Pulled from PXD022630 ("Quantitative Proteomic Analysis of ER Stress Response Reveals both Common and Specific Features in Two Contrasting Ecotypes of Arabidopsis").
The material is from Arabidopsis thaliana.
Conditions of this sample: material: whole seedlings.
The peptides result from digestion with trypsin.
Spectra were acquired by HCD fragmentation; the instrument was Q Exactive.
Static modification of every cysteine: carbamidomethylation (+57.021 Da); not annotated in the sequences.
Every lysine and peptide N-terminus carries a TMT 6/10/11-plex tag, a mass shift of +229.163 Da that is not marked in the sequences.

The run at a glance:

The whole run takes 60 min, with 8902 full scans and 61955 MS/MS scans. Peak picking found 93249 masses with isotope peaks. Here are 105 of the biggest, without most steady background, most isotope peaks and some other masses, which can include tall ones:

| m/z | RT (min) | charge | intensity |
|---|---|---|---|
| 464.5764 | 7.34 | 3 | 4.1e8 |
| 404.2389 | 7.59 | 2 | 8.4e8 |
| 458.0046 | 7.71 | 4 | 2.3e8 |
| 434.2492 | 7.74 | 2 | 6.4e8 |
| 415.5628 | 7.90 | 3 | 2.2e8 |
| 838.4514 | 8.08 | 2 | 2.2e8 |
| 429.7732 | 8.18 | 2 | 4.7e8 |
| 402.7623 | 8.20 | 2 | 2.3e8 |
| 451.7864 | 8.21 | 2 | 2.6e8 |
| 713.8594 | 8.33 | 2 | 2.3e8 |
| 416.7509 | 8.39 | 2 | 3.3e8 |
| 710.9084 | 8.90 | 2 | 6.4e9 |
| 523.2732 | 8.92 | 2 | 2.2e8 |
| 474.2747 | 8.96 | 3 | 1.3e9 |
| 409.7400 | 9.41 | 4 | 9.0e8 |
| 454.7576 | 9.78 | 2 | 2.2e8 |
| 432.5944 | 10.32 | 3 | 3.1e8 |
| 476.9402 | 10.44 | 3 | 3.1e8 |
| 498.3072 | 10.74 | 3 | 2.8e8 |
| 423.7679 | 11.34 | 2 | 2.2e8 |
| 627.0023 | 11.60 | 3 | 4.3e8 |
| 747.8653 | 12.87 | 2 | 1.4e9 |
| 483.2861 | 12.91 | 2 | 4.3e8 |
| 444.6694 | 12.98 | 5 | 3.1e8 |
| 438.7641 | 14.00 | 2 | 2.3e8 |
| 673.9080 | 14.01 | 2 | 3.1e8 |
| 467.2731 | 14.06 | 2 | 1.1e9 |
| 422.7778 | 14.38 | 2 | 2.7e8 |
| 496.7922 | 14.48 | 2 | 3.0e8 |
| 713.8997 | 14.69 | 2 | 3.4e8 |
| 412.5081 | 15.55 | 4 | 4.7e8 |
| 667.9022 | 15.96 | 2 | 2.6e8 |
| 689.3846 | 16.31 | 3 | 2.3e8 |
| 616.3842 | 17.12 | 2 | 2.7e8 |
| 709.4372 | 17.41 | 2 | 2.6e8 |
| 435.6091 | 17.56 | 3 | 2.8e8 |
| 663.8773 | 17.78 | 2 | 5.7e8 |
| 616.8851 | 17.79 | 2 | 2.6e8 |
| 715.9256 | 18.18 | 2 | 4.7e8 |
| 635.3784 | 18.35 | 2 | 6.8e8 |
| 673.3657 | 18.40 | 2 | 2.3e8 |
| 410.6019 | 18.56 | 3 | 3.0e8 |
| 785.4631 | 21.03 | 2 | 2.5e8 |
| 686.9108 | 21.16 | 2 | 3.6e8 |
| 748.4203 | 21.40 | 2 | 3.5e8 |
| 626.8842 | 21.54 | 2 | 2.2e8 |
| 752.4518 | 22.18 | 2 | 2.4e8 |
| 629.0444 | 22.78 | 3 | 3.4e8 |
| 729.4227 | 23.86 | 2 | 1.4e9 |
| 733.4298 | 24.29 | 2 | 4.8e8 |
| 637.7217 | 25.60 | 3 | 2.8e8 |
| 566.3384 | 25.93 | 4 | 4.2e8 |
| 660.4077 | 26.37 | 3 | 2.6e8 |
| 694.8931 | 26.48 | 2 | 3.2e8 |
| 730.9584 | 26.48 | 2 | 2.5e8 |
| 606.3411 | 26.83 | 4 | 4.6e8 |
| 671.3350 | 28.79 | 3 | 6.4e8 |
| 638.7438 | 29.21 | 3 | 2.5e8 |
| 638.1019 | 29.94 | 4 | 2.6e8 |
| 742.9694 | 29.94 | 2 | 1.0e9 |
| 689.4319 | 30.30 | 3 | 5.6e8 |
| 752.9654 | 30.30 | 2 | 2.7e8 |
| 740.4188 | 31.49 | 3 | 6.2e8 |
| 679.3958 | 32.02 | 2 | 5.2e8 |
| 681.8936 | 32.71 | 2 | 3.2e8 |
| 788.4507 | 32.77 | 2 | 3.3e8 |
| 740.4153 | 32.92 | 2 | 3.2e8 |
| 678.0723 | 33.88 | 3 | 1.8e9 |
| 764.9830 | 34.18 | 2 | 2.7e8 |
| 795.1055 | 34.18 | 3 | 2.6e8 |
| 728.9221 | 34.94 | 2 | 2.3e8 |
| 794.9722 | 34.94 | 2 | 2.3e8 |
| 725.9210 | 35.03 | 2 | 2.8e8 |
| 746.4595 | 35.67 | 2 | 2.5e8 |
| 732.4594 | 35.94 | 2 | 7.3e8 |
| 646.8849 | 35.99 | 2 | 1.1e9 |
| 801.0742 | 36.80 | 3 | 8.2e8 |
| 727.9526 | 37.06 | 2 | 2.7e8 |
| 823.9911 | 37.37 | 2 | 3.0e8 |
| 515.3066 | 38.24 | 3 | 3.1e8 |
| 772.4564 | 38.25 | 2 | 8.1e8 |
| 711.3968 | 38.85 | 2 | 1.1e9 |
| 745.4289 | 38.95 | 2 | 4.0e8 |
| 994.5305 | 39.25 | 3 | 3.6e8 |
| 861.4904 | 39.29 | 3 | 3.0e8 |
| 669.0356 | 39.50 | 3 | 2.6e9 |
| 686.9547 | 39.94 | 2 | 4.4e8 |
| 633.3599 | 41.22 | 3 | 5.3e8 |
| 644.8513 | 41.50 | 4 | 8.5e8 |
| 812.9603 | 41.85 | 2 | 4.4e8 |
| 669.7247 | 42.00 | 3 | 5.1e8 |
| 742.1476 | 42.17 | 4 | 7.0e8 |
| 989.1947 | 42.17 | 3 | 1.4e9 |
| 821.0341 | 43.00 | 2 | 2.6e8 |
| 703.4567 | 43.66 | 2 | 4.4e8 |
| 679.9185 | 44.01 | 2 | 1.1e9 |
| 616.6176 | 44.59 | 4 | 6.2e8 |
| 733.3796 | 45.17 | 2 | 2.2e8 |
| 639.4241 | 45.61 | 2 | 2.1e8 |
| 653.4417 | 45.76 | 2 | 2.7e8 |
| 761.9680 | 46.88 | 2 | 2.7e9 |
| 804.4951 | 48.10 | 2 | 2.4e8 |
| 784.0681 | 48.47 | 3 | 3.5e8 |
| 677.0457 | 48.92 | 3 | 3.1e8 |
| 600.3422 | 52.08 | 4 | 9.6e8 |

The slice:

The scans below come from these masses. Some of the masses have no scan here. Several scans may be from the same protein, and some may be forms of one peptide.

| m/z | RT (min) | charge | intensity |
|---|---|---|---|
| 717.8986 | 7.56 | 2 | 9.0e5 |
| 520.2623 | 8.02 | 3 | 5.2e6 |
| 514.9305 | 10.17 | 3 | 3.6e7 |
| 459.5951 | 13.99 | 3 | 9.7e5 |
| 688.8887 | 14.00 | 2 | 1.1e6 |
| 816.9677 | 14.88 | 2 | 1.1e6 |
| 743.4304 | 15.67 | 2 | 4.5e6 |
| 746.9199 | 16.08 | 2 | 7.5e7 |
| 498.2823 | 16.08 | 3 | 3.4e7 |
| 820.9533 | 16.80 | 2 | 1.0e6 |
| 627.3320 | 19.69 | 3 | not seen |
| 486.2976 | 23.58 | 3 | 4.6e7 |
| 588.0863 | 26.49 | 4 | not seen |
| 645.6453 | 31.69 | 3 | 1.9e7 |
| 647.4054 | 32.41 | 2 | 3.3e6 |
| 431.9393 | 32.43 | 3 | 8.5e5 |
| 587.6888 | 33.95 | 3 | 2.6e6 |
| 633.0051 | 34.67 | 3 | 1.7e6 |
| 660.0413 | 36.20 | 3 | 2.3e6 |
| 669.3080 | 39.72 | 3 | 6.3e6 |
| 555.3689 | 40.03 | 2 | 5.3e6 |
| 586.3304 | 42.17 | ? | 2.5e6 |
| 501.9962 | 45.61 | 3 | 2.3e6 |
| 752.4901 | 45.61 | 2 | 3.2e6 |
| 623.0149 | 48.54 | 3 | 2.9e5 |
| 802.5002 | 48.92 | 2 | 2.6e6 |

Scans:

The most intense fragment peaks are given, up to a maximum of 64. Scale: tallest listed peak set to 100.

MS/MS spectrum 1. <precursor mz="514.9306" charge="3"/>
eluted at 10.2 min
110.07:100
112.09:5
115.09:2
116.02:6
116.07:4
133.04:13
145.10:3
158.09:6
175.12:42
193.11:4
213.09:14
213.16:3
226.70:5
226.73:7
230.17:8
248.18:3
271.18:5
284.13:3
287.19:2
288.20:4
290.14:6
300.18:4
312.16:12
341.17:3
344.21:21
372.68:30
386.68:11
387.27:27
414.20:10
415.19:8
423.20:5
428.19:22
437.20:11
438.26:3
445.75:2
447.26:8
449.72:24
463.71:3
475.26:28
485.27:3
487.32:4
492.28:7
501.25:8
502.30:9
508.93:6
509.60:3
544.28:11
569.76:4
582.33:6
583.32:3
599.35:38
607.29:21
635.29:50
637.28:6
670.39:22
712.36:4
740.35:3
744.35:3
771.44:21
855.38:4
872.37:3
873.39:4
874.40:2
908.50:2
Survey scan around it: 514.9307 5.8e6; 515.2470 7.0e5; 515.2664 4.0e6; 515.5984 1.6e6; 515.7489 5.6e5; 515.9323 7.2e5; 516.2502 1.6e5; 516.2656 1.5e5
Peptide call: NMCHTAPDVLR
Estimated confidence: 90%
Matched peaks:
imm(H)	110.07
imm(R-NH3)	112.09
imm(C(cam))	133.04
y1-NH3	158.09
y1	175.12
internal-PD	213.09
internal-VL	213.16
tag ion	230.17
y2-NH3	271.18
internal-APD	284.13
y2	288.20
y5++	300.18
internal-PDV	312.16
b1	344.21
b4++	386.68
y3	387.27
b5-H2O++	428.19
b5++	437.20
y8-H2O++	445.75
a2	447.26
b6-H2O++	463.71
b2	475.26
y4-NH3	485.27
y4	502.30
prec-H2O+++	508.93
b8-H2O++	569.76
y5-NH3	582.33
y5	599.35
a3	607.29
b3	635.29
y6	670.39
y7	771.44
b5-H2O	855.38
b5	873.39
b5 isotope	874.40
y8	908.50

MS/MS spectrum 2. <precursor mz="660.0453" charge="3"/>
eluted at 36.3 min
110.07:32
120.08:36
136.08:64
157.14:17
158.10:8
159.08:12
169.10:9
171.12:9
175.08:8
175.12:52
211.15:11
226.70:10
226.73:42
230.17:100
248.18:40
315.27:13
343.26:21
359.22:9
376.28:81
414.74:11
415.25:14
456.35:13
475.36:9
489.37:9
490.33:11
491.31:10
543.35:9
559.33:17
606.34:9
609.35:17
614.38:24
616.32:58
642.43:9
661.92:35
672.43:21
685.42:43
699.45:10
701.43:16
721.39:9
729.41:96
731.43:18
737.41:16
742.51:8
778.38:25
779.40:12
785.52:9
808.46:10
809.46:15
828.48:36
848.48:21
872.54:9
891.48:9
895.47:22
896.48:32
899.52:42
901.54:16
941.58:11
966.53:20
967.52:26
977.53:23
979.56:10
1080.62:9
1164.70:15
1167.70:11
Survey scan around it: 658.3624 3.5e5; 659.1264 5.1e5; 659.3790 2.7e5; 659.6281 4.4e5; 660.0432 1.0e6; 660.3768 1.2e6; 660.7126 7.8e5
Peptide call: EAEGLVALASAQGTYLR
Estimated confidence: 99%
Matched peaks:
imm(Y)	136.08
y1-NH3	158.10
y1	175.12
tag ion	230.17
b1	359.22
y5	609.35
b4	616.32
y14-H2O++	701.43
b5	729.41
y6	737.41
y7	808.46
b6	828.48
y8	895.47
b7	899.52
y9	966.53

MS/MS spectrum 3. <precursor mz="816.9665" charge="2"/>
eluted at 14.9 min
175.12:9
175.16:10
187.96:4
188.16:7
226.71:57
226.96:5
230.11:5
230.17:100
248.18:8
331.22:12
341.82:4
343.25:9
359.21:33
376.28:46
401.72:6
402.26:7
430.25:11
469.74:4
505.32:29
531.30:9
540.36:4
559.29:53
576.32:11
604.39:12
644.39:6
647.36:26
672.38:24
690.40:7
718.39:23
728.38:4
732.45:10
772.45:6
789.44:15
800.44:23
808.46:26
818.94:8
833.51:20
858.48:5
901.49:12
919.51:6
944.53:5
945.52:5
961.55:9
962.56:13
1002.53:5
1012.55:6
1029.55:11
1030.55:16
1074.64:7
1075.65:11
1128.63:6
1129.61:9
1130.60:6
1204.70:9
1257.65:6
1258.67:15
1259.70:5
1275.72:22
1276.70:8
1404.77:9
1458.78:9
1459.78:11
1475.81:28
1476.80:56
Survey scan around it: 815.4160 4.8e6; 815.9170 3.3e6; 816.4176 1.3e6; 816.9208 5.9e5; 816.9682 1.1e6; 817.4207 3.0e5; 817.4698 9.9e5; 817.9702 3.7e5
Peptide call: EAELQTQVEK
Estimated confidence: 90%
Matched peaks:
tag ion	230.17
a1	331.22
b1	359.21
y1	376.28
a2	402.26
b2	430.25
y2	505.32
a3	531.30
b3	559.29
y3	604.39
a4	644.39
b4	672.38
y4	732.45
a5	772.45
b5	800.44
prec-NH3++	808.46
y5	833.51
b6	901.49
y6-NH3	944.53
y6-NH3 isotope	945.52
y6	961.55
b7	1029.55
y7	1074.64
b8	1128.63
b9	1257.65

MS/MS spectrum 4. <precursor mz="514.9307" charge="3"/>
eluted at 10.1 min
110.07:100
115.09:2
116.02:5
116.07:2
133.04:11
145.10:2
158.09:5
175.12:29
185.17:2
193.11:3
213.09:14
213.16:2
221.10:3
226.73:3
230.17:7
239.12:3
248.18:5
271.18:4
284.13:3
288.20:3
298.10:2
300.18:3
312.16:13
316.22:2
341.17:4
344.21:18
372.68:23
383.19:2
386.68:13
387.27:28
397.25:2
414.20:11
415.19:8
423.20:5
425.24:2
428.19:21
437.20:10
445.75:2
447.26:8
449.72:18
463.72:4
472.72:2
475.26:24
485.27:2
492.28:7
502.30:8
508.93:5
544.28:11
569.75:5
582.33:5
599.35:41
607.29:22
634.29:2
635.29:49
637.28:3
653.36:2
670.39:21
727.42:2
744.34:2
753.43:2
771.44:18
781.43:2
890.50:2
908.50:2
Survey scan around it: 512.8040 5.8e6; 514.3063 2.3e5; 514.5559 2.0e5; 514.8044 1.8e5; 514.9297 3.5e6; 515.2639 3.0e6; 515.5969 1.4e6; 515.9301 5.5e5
Same precursor as scan 1 and at about the same time. Recurring here: scan 1's y2, y3, y4, y5, y5++, y6, y7 and y8.
Peptide call: NMCHTAPDVLR
Estimated confidence: 90%
Matched peaks:
imm(H)	110.07
imm(C(cam))	133.04
y1-NH3	158.09
y1	175.12
internal-VL-CO	185.17
internal-PD	213.09
internal-VL	213.16
internal-HT-H2O	221.10
tag ion	230.17
internal-HT	239.12
y2-NH3	271.18
internal-APD	284.13
y2	288.20
internal-CH	298.10
y5++	300.18
internal-PDV	312.16
a1	316.22
b1	344.21
internal-APDV	383.19
b4++	386.68
y3	387.27
internal-PDVL	425.24
b5-H2O++	428.19
b5++	437.20
y8-H2O++	445.75
a2	447.26
b6-H2O++	463.72
b6++	472.72
b2	475.26
y4	502.30
prec-H2O+++	508.93
b8-H2O++	569.75
y5-NH3	582.33
y5	599.35
a3	607.29
b3	635.29
y6-NH3	653.36
y6	670.39
y7-H2O	753.43
y7	771.44
y8-H2O	890.50
y8	908.50

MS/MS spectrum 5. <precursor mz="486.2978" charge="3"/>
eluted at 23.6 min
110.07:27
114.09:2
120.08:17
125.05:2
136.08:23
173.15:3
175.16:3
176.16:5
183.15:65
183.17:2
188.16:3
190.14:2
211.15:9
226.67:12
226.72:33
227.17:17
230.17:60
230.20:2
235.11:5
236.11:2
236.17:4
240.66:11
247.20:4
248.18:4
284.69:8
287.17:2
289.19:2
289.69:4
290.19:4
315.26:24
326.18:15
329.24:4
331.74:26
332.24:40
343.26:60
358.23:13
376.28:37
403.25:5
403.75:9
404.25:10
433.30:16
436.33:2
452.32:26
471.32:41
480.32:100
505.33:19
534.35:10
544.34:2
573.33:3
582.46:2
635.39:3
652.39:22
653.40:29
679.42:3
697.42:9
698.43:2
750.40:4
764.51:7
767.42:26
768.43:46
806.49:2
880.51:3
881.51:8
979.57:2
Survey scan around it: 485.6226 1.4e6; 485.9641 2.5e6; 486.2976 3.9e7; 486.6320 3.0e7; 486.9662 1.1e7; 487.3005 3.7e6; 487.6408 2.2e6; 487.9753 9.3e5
Peptide call: LHPIDFEK
Estimated confidence: 99%
Matched peaks:
imm(H)	110.07
imm(F)	120.08
tag ion	230.17
b2++	240.66
b3++	289.19
a1	315.26
internal-PID	326.18
b1	343.26
y1	376.28
b5++	403.25
a2	452.32
b2	480.32
y2	505.33
y3	652.39
y4-NH3	750.40
y4	767.42
y5	880.51

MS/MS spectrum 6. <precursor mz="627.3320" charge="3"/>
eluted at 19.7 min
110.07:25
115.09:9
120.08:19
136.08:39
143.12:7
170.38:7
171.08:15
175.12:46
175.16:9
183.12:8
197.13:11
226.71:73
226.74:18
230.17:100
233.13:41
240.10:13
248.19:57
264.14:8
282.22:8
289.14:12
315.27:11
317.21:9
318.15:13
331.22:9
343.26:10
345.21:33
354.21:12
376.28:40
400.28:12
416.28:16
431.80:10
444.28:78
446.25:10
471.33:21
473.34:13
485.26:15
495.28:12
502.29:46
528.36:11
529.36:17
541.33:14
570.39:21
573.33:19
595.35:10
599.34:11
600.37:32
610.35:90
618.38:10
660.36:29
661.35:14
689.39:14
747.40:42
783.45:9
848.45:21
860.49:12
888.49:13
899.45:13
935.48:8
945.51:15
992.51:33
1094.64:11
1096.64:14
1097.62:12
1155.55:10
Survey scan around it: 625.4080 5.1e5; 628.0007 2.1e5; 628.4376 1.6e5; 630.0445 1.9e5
Peptide call: DVPSPYGSTSSAPVMR
Estimated confidence: 99%
Matched peaks:
imm(Y)	136.08
y1	175.12
internal-VP	197.13
tag ion	230.17
y2-NH3	289.14
a1	317.21
internal-PYG	318.15
b1	345.21
a2	416.28
b2	444.28
y4-NH3	485.26
y4	502.29
b3	541.33
y5	573.33
b4-H2O	610.35
y6	660.36
y7	747.40
y8	848.45
a6	860.49
b6	888.49
y9	935.48
b7	945.51
y10	992.51
y11	1155.55

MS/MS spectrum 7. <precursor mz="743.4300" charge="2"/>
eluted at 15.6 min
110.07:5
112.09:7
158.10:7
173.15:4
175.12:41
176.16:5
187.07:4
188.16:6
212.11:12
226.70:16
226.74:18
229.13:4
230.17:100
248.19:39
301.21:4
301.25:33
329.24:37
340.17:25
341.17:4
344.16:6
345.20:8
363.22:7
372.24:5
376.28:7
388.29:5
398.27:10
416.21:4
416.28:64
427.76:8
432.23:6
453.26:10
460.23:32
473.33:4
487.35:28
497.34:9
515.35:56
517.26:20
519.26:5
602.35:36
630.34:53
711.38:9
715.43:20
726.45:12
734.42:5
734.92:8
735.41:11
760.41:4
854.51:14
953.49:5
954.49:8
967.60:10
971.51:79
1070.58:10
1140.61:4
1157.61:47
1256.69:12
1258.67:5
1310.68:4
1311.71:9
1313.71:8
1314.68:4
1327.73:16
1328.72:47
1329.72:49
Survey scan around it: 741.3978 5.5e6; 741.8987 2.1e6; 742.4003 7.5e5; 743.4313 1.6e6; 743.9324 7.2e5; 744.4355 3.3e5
Peptide call: VSVPNQISAGER
Estimated confidence: 99%
Matched peaks:
imm(R-NH3)	112.09
y1-NH3	158.10
y1	175.12
internal-GE	187.07
internal-PN	212.11
tag ion	230.17
a1	301.25
b1	329.24
internal-PNQ	340.17
internal-PNQ isotope	341.17
y3-NH3	344.16
a2	388.29
b2-H2O	398.27
b2	416.28
y4	432.23
internal-PNQI	453.26
a3	487.35
b3-H2O	497.34
b3	515.35
y5	519.26
b5	726.45
prec-H2O++	734.42
prec-NH3++	734.92
prec-NH3++ isotope	735.41
y7	760.41
b6	854.51
b7	967.60
y9	971.51
y10	1070.58
y11	1157.61

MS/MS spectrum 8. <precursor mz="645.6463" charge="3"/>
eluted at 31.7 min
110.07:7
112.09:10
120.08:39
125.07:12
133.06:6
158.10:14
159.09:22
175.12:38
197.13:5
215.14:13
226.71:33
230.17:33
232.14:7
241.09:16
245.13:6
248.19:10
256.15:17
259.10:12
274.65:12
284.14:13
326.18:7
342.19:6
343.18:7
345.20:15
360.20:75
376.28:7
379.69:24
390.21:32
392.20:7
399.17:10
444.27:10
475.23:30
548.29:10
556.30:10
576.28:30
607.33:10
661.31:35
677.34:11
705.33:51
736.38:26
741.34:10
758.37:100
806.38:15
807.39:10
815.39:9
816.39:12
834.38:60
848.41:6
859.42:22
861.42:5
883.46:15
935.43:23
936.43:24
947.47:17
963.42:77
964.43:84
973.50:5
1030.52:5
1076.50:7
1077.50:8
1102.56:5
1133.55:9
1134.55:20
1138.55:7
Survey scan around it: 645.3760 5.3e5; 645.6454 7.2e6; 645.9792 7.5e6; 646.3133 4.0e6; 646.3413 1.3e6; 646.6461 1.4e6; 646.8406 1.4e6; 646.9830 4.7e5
Peptide call: CWEEEITPWDQGR
Estimated confidence: 99%
Matched peaks:
imm(R-NH3)	112.09
y1-NH3	158.10
imm(W)	159.09
y1	175.12
internal-IT-H2O	197.13
internal-IT	215.14
tag ion	230.17
y2	232.14
internal-EE-H2O	241.09
internal-PW-CO	256.15
internal-EE	259.10
internal-PW	284.14
y3-H2O	342.19
y3-NH3	343.18
y3	360.20
y6++	379.69
b1	390.21
internal-PWD	399.17
y4	475.23
a2	548.29
y5	661.31
a3	677.34
b3	705.33
y6-NH3	741.34
y6	758.37
a4	806.38
a4 isotope	807.39
b4	834.38
y7	859.42
a5	935.43
a5 isotope	936.43
b5	963.42
b5 isotope	964.43
b6	1076.50
b6 isotope	1077.50

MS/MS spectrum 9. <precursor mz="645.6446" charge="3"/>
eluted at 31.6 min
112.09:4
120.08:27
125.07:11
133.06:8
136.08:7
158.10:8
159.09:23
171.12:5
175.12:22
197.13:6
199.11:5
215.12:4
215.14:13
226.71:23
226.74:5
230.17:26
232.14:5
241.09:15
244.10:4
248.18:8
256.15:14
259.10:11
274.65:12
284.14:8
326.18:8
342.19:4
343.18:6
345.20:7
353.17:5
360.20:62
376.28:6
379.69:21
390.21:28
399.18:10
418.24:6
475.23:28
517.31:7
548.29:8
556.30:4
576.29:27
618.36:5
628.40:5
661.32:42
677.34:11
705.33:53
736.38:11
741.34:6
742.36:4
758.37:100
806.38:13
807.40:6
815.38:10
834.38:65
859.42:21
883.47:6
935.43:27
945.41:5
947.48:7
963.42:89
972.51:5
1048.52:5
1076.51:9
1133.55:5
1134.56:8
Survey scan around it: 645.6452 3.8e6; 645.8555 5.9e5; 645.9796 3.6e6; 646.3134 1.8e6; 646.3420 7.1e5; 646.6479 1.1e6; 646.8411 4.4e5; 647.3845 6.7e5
Same precursor as scan 8 and at about the same time. Recurring here: that scan's y1, y2, y3, y4, y5, y6, y6++ and y7.
Peptide call: CWEEEITPWDQGR
Estimated confidence: 99%
Matched peaks:
imm(R-NH3)	112.09
y1-NH3	158.10
imm(W)	159.09
internal-TP-CO	171.12
y1	175.12
internal-IT-H2O	197.13
internal-TP	199.11
y2-NH3	215.12
internal-IT	215.14
tag ion	230.17
y2	232.14
internal-EE-H2O	241.09
internal-DQ	244.10
internal-PW-CO	256.15
internal-EE	259.10
internal-PW	284.14
y3-H2O	342.19
y3-NH3	343.18
y3	360.20
y6++	379.69
b1	390.21
internal-PWD	399.18
y4	475.23
a2	548.29
b2	576.29
y5	661.32
a3	677.34
b3	705.33
y6-NH3	741.34
y6-NH3 isotope	742.36
y6	758.37
a4	806.38
a4 isotope	807.40
b4	834.38
y7	859.42
a5	935.43
b5-H2O	945.41
b5	963.42
y8	972.51
a6	1048.52
b6	1076.51

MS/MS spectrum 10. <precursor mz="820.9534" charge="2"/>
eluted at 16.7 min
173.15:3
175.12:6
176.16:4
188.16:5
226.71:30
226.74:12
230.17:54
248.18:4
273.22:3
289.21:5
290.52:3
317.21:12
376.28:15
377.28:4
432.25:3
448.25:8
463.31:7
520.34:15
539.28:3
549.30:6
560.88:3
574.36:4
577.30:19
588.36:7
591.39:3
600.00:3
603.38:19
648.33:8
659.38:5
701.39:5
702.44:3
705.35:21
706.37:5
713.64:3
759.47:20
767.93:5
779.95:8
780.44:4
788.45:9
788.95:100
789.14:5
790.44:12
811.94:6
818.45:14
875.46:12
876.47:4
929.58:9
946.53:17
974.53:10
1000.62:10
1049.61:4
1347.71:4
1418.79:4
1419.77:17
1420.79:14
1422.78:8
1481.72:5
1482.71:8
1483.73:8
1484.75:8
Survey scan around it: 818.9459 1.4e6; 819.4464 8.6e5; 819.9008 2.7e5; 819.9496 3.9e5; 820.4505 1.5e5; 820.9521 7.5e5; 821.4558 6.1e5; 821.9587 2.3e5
Peptide call: SMEAGIGVM(ox)GSK
Estimated confidence: 99%
Matched peaks:
tag ion	230.17
a1	289.21
b1	317.21
y1	376.28
y1 isotope	377.28
b2	448.25
y2	463.31
y3	520.34
a3	549.30
b3	577.30
y4-CH4SO	603.38
b4	648.33
y5-CH4SO	702.44
b5	705.35
y6-CH4SO	759.47
prec-CH4SO++	788.95
a6	790.44
prec-H2O++	811.94
b6	818.45
b7	875.46
b7 isotope	876.47
y8-CH4SO	929.58
a8	946.53
b8	974.53
y9-CH4SO	1000.62

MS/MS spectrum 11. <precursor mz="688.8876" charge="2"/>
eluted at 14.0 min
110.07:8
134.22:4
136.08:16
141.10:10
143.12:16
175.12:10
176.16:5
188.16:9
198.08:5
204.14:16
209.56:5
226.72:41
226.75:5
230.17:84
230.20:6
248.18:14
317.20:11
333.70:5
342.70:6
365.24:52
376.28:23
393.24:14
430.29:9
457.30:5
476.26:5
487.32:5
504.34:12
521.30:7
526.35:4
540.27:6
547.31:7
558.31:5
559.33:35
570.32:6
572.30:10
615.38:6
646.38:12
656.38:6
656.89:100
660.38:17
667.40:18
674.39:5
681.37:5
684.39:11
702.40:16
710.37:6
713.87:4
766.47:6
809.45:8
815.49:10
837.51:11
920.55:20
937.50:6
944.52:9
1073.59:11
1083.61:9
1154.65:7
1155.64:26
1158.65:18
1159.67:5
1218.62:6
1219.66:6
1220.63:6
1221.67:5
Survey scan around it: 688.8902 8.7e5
Peptide call: YM(ox)AVYQK
Estimated confidence: 90%
Matched peaks:
imm(Y)	136.08
tag ion	230.17
a1	365.24
y1	376.28
b1	393.24
y2	504.34
b2	540.27
b3-CH4SO	547.31
b4-CH4SO	646.38
prec-CH4SO++	656.89
y3	667.40
b4	710.37
y4	766.47
b5-CH4SO	809.45
y5	837.51
y6-CH4SO	920.55
b6-CH4SO	937.50

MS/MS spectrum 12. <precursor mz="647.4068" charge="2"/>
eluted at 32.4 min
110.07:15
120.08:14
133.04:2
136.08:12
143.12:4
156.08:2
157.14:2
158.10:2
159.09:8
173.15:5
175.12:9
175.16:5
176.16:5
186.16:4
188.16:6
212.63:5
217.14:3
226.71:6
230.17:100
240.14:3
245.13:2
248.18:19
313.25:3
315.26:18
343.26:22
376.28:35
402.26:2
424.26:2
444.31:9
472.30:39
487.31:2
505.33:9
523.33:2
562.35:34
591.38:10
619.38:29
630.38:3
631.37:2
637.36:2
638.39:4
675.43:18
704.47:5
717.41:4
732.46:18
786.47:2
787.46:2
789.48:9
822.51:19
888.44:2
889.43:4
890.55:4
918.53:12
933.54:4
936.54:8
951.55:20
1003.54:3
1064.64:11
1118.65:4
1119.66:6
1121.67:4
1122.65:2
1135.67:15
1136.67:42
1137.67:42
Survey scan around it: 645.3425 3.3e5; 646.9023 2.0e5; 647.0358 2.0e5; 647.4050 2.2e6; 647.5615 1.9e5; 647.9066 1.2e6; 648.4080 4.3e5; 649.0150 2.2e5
Peptide call: LEFLGEK
Estimated confidence: 95%
Matched peaks:
imm(F)	120.08
tag ion	230.17
a1	315.26
b1	343.26
y1	376.28
a2	444.31
b2	472.30
y2-H2O	487.31
y2	505.33
y3	562.35
a3	591.38
b3	619.38
y4	675.43
a4	704.47
b4	732.46
b5	789.48
y5	822.51
b6	918.53
y6-H2O	933.54
y6	951.55

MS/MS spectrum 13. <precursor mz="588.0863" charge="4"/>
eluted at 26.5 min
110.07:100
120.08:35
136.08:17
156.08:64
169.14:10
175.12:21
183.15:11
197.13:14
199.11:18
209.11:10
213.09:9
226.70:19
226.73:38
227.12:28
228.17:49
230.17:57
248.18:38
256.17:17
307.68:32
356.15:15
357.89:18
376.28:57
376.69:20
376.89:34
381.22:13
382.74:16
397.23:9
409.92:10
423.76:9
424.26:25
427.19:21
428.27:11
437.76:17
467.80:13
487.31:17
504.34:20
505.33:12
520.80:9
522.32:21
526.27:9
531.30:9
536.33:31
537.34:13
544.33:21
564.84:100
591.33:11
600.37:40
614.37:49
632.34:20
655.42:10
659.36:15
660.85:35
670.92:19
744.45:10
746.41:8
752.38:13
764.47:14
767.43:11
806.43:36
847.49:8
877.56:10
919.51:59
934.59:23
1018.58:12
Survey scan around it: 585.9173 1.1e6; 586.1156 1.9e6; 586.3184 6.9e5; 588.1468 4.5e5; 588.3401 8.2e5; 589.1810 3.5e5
Peptide call: GHILNLGHGVLVGTPEEAVAH
Estimated confidence: 99%
Matched peaks:
imm(H)	110.07
y1	156.08
y4++	199.11
y2-H2O	209.11
y2	227.12
tag ion	230.17
internal-PEE	356.15
b8+++	357.89
y7++	376.69
b9+++	376.89
b5++	382.74
y4	397.23
b10+++	409.92
b2	424.26
internal-PEEA	427.19
b7++	467.80
y5	526.27
b8++	536.33
b3	537.34
b9++	564.84
b10++	614.37
b11++	670.92
y7	752.38
b5	764.47
b6	877.56
b7	934.59

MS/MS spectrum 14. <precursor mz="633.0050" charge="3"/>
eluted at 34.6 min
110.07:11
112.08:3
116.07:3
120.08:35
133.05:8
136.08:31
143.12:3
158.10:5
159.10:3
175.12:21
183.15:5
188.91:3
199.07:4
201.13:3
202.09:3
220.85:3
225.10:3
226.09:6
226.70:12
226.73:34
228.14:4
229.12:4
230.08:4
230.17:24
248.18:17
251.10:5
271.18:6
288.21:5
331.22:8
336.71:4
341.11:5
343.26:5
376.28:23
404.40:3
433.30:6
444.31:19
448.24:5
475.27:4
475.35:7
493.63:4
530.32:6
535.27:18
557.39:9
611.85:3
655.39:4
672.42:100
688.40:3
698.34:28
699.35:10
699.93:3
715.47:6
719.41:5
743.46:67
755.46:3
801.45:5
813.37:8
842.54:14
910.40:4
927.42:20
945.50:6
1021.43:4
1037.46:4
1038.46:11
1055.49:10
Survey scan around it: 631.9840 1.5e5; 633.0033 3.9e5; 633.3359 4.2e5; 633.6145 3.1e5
Peptide call: TLLDAVQNDYSCLR
Estimated confidence: 99%
Matched peaks:
imm(C(cam))	133.05
imm(Y)	136.08
y1-NH3	158.10
y1	175.12
internal-LD-CO	201.13
internal-ND-CO	202.09
internal-VQ	228.14
internal-LD	229.12
internal-ND	230.08
tag ion	230.17
internal-YS	251.10
y2-NH3	271.18
y2	288.21
b1	331.22
b2	444.31
y3	448.24
y4	535.27
b3	557.39
b4	672.42
y5	698.34
y5 isotope	699.35
a5	715.47
b5	743.46
y6	813.37
b6	842.54
y7-NH3	910.40
y7	927.42
y8-H2O	1037.46
y8-NH3	1038.46
y8	1055.49

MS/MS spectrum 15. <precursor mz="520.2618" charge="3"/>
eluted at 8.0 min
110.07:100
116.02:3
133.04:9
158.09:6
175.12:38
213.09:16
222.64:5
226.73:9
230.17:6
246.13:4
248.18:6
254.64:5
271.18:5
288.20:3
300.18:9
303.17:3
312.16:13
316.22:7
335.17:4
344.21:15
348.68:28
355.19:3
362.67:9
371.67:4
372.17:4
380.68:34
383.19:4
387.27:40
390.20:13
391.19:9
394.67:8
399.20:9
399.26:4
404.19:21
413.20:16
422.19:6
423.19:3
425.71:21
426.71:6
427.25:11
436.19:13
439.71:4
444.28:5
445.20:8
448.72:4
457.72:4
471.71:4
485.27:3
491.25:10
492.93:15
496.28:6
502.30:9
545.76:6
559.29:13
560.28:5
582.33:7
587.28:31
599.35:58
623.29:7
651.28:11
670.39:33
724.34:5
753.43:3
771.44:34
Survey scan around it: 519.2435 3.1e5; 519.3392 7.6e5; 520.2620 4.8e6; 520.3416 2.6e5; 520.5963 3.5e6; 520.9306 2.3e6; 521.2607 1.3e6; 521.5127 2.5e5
Against scan 4, this peptide measures about 15.99 Da heavier. Shared peaks include that scan's y1, y2, y3, y4, y5, y5++, y6 and y7. Shifted by that mass, divided by the ion's charge: scan 4's b2 to 491.25, b3 to 651.28, b4++ to 394.67, b5++ to 445.20.
Peptide call: NM(ox)CHTAPDVLR
Estimated confidence: 90%
Matched peaks:
imm(H)	110.07
imm(C(cam))	133.04
y1-NH3	158.09
y1	175.12
internal-PD	213.09
tag ion	230.17
y2-NH3	271.18
y2	288.20
y5++	300.18
internal-PDV	312.16
a1	316.22
b1	344.21
internal-APDV	383.19
y3	387.27
b4++	394.67
b2-CH4SO	427.25
b5-H2O++	436.19
b5++	445.20
b6-H2O++	471.71
y4-NH3	485.27
b2	491.25
y4	502.30
y5-NH3	582.33
b3-CH4SO	587.28
y5	599.35
a3	623.29
b3	651.28
y6	670.39
b4-CH4SO	724.34
y7-H2O	753.43
y7	771.44

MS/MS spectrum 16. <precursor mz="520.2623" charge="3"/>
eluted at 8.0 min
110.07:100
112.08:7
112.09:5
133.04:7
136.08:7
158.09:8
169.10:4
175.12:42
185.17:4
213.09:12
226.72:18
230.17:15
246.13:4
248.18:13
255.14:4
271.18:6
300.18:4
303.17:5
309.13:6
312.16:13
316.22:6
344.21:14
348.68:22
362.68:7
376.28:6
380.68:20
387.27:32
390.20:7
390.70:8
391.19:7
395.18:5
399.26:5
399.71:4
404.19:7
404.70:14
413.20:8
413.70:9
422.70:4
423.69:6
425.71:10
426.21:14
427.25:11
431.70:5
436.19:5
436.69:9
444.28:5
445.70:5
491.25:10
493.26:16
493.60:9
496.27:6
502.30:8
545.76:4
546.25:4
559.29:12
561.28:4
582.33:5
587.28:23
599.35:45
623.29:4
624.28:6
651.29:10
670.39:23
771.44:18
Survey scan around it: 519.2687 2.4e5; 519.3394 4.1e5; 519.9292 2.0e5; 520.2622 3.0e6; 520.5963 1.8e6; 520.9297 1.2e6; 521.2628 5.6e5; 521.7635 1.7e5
Same precursor as scan 15 and at about the same time. Shared peaks include scan 15's b3, y1, y3, y4, y5, y5++, y6 and y7.
Peptide call: NM(ox)CHTAPDVLR
Estimated confidence: 90%
Matched peaks:
imm(H)	110.07
imm(R-NH3)	112.09
imm(C(cam))	133.04
y1-NH3	158.09
internal-AP	169.10
y1	175.12
internal-PD	213.09
tag ion	230.17
y2-NH3	271.18
y5++	300.18
internal-PDV	312.16
a1	316.22
b1	344.21
y3	387.27
b2-CH4SO	427.25
b5-H2O++	436.19
b2	491.25
y4	502.30
y5-NH3	582.33
b3-CH4SO	587.28
y5	599.35
a3	623.29
b3	651.29
y6	670.39
y7	771.44

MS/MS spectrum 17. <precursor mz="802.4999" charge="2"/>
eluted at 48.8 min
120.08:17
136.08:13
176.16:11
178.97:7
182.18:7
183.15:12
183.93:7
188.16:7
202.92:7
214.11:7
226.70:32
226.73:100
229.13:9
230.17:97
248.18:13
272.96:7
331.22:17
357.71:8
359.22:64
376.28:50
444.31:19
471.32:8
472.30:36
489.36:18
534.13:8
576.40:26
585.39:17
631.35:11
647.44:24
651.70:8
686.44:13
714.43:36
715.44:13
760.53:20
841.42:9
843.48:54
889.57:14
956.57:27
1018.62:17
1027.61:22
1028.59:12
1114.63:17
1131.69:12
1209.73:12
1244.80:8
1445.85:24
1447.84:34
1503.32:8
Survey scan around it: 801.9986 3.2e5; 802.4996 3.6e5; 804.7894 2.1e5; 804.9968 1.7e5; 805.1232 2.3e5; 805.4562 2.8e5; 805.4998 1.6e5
Peptide call: ELLEELASLK picked at isotope +1
Estimated confidence: 99%
Matched peaks:
tag ion	230.17
a1	331.22
b1	359.22
y1	376.28
a2	444.31
b2	472.30
y2	489.36
y3	576.40
b3	585.39
y4	647.44
a4	686.44
b4	714.43
b4 isotope	715.44
y5	760.53
b5	843.48
y6	889.57
b6	956.57
y7	1018.62
b7	1027.61
b8	1114.63
y8	1131.69
b9-H2O	1209.73
y9	1244.80

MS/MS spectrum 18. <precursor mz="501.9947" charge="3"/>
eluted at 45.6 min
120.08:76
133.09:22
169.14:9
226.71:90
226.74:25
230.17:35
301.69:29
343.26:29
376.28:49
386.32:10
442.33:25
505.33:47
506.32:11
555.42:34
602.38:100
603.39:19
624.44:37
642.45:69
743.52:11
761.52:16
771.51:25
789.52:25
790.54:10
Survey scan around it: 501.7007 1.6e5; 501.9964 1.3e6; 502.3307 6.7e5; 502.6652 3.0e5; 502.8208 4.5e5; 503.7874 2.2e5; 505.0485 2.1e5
Peptide call: LVLSFIPEK
Estimated confidence: 99%
Matched peaks:
imm(F)	120.08
tag ion	230.17
y3++	301.69
b1	343.26
y1	376.28
b2	442.33
y2	505.33
y2 isotope	506.32
b3	555.42
y3	602.38
y3 isotope	603.39
b4-H2O	624.44
b4	642.45
a5	761.52
b5-H2O	771.51
b5	789.52
b5 isotope	790.54

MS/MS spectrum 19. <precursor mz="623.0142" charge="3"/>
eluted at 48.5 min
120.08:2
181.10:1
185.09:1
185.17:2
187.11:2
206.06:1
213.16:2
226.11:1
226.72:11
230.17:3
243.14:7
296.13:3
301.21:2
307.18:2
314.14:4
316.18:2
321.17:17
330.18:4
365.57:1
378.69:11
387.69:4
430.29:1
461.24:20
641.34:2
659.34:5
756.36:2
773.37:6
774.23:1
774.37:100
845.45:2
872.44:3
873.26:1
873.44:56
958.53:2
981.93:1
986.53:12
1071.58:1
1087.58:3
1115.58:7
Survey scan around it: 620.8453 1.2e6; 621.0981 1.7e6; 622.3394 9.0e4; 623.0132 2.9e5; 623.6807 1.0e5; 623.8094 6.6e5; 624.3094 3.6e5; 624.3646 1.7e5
Peptide call: none found

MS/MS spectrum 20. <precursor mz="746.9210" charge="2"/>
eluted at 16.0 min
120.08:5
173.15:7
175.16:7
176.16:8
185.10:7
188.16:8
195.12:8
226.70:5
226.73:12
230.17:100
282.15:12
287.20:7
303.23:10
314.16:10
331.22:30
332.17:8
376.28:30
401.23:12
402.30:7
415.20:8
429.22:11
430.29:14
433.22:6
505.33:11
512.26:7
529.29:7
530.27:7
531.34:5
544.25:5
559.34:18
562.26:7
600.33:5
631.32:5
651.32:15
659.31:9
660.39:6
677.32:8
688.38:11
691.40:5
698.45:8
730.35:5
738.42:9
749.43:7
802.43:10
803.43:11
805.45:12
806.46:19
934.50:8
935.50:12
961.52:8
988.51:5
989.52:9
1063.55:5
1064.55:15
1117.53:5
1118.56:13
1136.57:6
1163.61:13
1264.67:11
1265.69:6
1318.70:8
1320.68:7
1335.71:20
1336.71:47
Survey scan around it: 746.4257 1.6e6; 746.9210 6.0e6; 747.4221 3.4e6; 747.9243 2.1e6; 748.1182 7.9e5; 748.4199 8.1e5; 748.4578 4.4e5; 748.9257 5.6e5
Peptide call: TVEEGGWEK
Estimated confidence: 99%
Matched peaks:
tag ion	230.17
a1	303.23
b1	331.22
y1	376.28
a2	402.30
b2	430.29
y2	505.33
a3	531.34
b3	559.34
a4	660.39
b4	688.38
y3	691.40
b6	802.43
y5	805.45
y6	934.50
b7	988.51
y7	1063.55

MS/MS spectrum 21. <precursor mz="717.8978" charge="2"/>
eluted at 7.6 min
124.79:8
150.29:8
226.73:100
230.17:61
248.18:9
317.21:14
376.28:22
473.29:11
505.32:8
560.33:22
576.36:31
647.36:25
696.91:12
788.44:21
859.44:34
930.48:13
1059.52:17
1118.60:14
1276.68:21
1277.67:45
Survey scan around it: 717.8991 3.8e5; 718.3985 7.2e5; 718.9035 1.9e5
Peptide call: SSTEPQAEK
Estimated confidence: 70%
Matched peaks:
tag ion	230.17
b1	317.21
y1	376.28
y2	505.32
y3	576.36
b6	859.44
b7	930.48
b8	1059.52
y8	1118.60

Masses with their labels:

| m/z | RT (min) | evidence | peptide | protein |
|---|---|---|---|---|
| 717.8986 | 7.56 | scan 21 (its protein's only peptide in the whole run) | SSTEPQAEK (uncertain) | VCR, if the peptide is right (rests on one peptide) |
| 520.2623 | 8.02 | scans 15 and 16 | NM(ox)CHTAPDVLR | HEME1 |
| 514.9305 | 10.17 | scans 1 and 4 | NMCHTAPDVLR | HEME1 |
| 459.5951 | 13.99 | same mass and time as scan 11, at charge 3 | YM(ox)AVYQK | HEME1 |
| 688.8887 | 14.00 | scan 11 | YM(ox)AVYQK | HEME1 |
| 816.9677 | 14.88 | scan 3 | EAELQTQVEK | FLOT1 (or a close relative) |
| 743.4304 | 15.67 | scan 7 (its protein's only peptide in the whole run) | VSVPNQISAGER | hypothetical protein (A0A7G2E8T0) (rests on one peptide) |
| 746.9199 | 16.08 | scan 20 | TVEEGGWEK | HOL1 |
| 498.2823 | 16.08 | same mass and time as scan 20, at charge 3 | TVEEGGWEK | HOL1 |
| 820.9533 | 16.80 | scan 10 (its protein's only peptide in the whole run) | SMEAGIGVM(ox)GSK | RPL3A (rests on one peptide) |
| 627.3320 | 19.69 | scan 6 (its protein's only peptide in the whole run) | DVPSPYGSTSSAPVMR | AT4g05150/C17L7_70 (Q940N7) (rests on one peptide) |
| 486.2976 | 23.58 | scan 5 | LHPIDFEK | HEME1 |
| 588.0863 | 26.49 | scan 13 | GHILNLGHGVLVGTPEEAVAH | HEME1 |
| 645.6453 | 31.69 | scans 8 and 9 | CWEEEITPWDQGR | HOL1 |
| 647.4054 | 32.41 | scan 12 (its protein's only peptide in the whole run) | LEFLGEK | TMN4 (rests on one peptide) |
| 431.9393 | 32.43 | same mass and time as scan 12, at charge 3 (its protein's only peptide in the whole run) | LEFLGEK | TMN4 (rests on one peptide) |
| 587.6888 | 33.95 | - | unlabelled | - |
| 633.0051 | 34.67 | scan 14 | TLLDAVQNDYSCLR | FLOT1 (or a close relative) |
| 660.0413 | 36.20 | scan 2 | EAEGLVALASAQGTYLR | FLOT1 (or a close relative) |
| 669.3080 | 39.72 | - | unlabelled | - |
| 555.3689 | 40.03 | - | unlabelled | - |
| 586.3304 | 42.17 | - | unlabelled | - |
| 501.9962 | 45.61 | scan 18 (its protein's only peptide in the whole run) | LVLSFIPEK | At1g30570 (rests on one peptide) |
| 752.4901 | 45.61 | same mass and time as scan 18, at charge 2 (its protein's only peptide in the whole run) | LVLSFIPEK | At1g30570 (rests on one peptide) |
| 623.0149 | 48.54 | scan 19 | unlabelled | - |
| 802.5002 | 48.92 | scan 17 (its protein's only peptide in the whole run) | ELLEELASLK picked at isotope +1 | hypothetical protein (A0A7G2E8T0) (rests on one peptide) |

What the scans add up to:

- Scans 1, 4, 5, 11, 13, 15 and 16: 4 peptides of Uroporphyrinogen decarboxylase 1, chloroplastic (HEME1, Q93ZB6). These scans cover residues 85-91, 165-172, 221-231 and 369-389 of its 418 residues.
- Scans 2, 3 and 14: 3 peptides of Flotillin-like protein 1 (FLOT1, Q501E6). These scans cover residues 275-284 and 352-382 of its 470 residues. Each could also come from a close relative.
- Scans 7 and 17: 2 peptides of hypothetical protein (AT9943_LOCUS5972, A0A7G2E8T0). These scans cover residues 415-436 of its 505 residues.
- Scans 8, 9 and 20: 2 peptides of Thiocyanate methyltransferase 1 (HOL1, Q0WP12). These scans cover residues 30-51 of its 227 residues.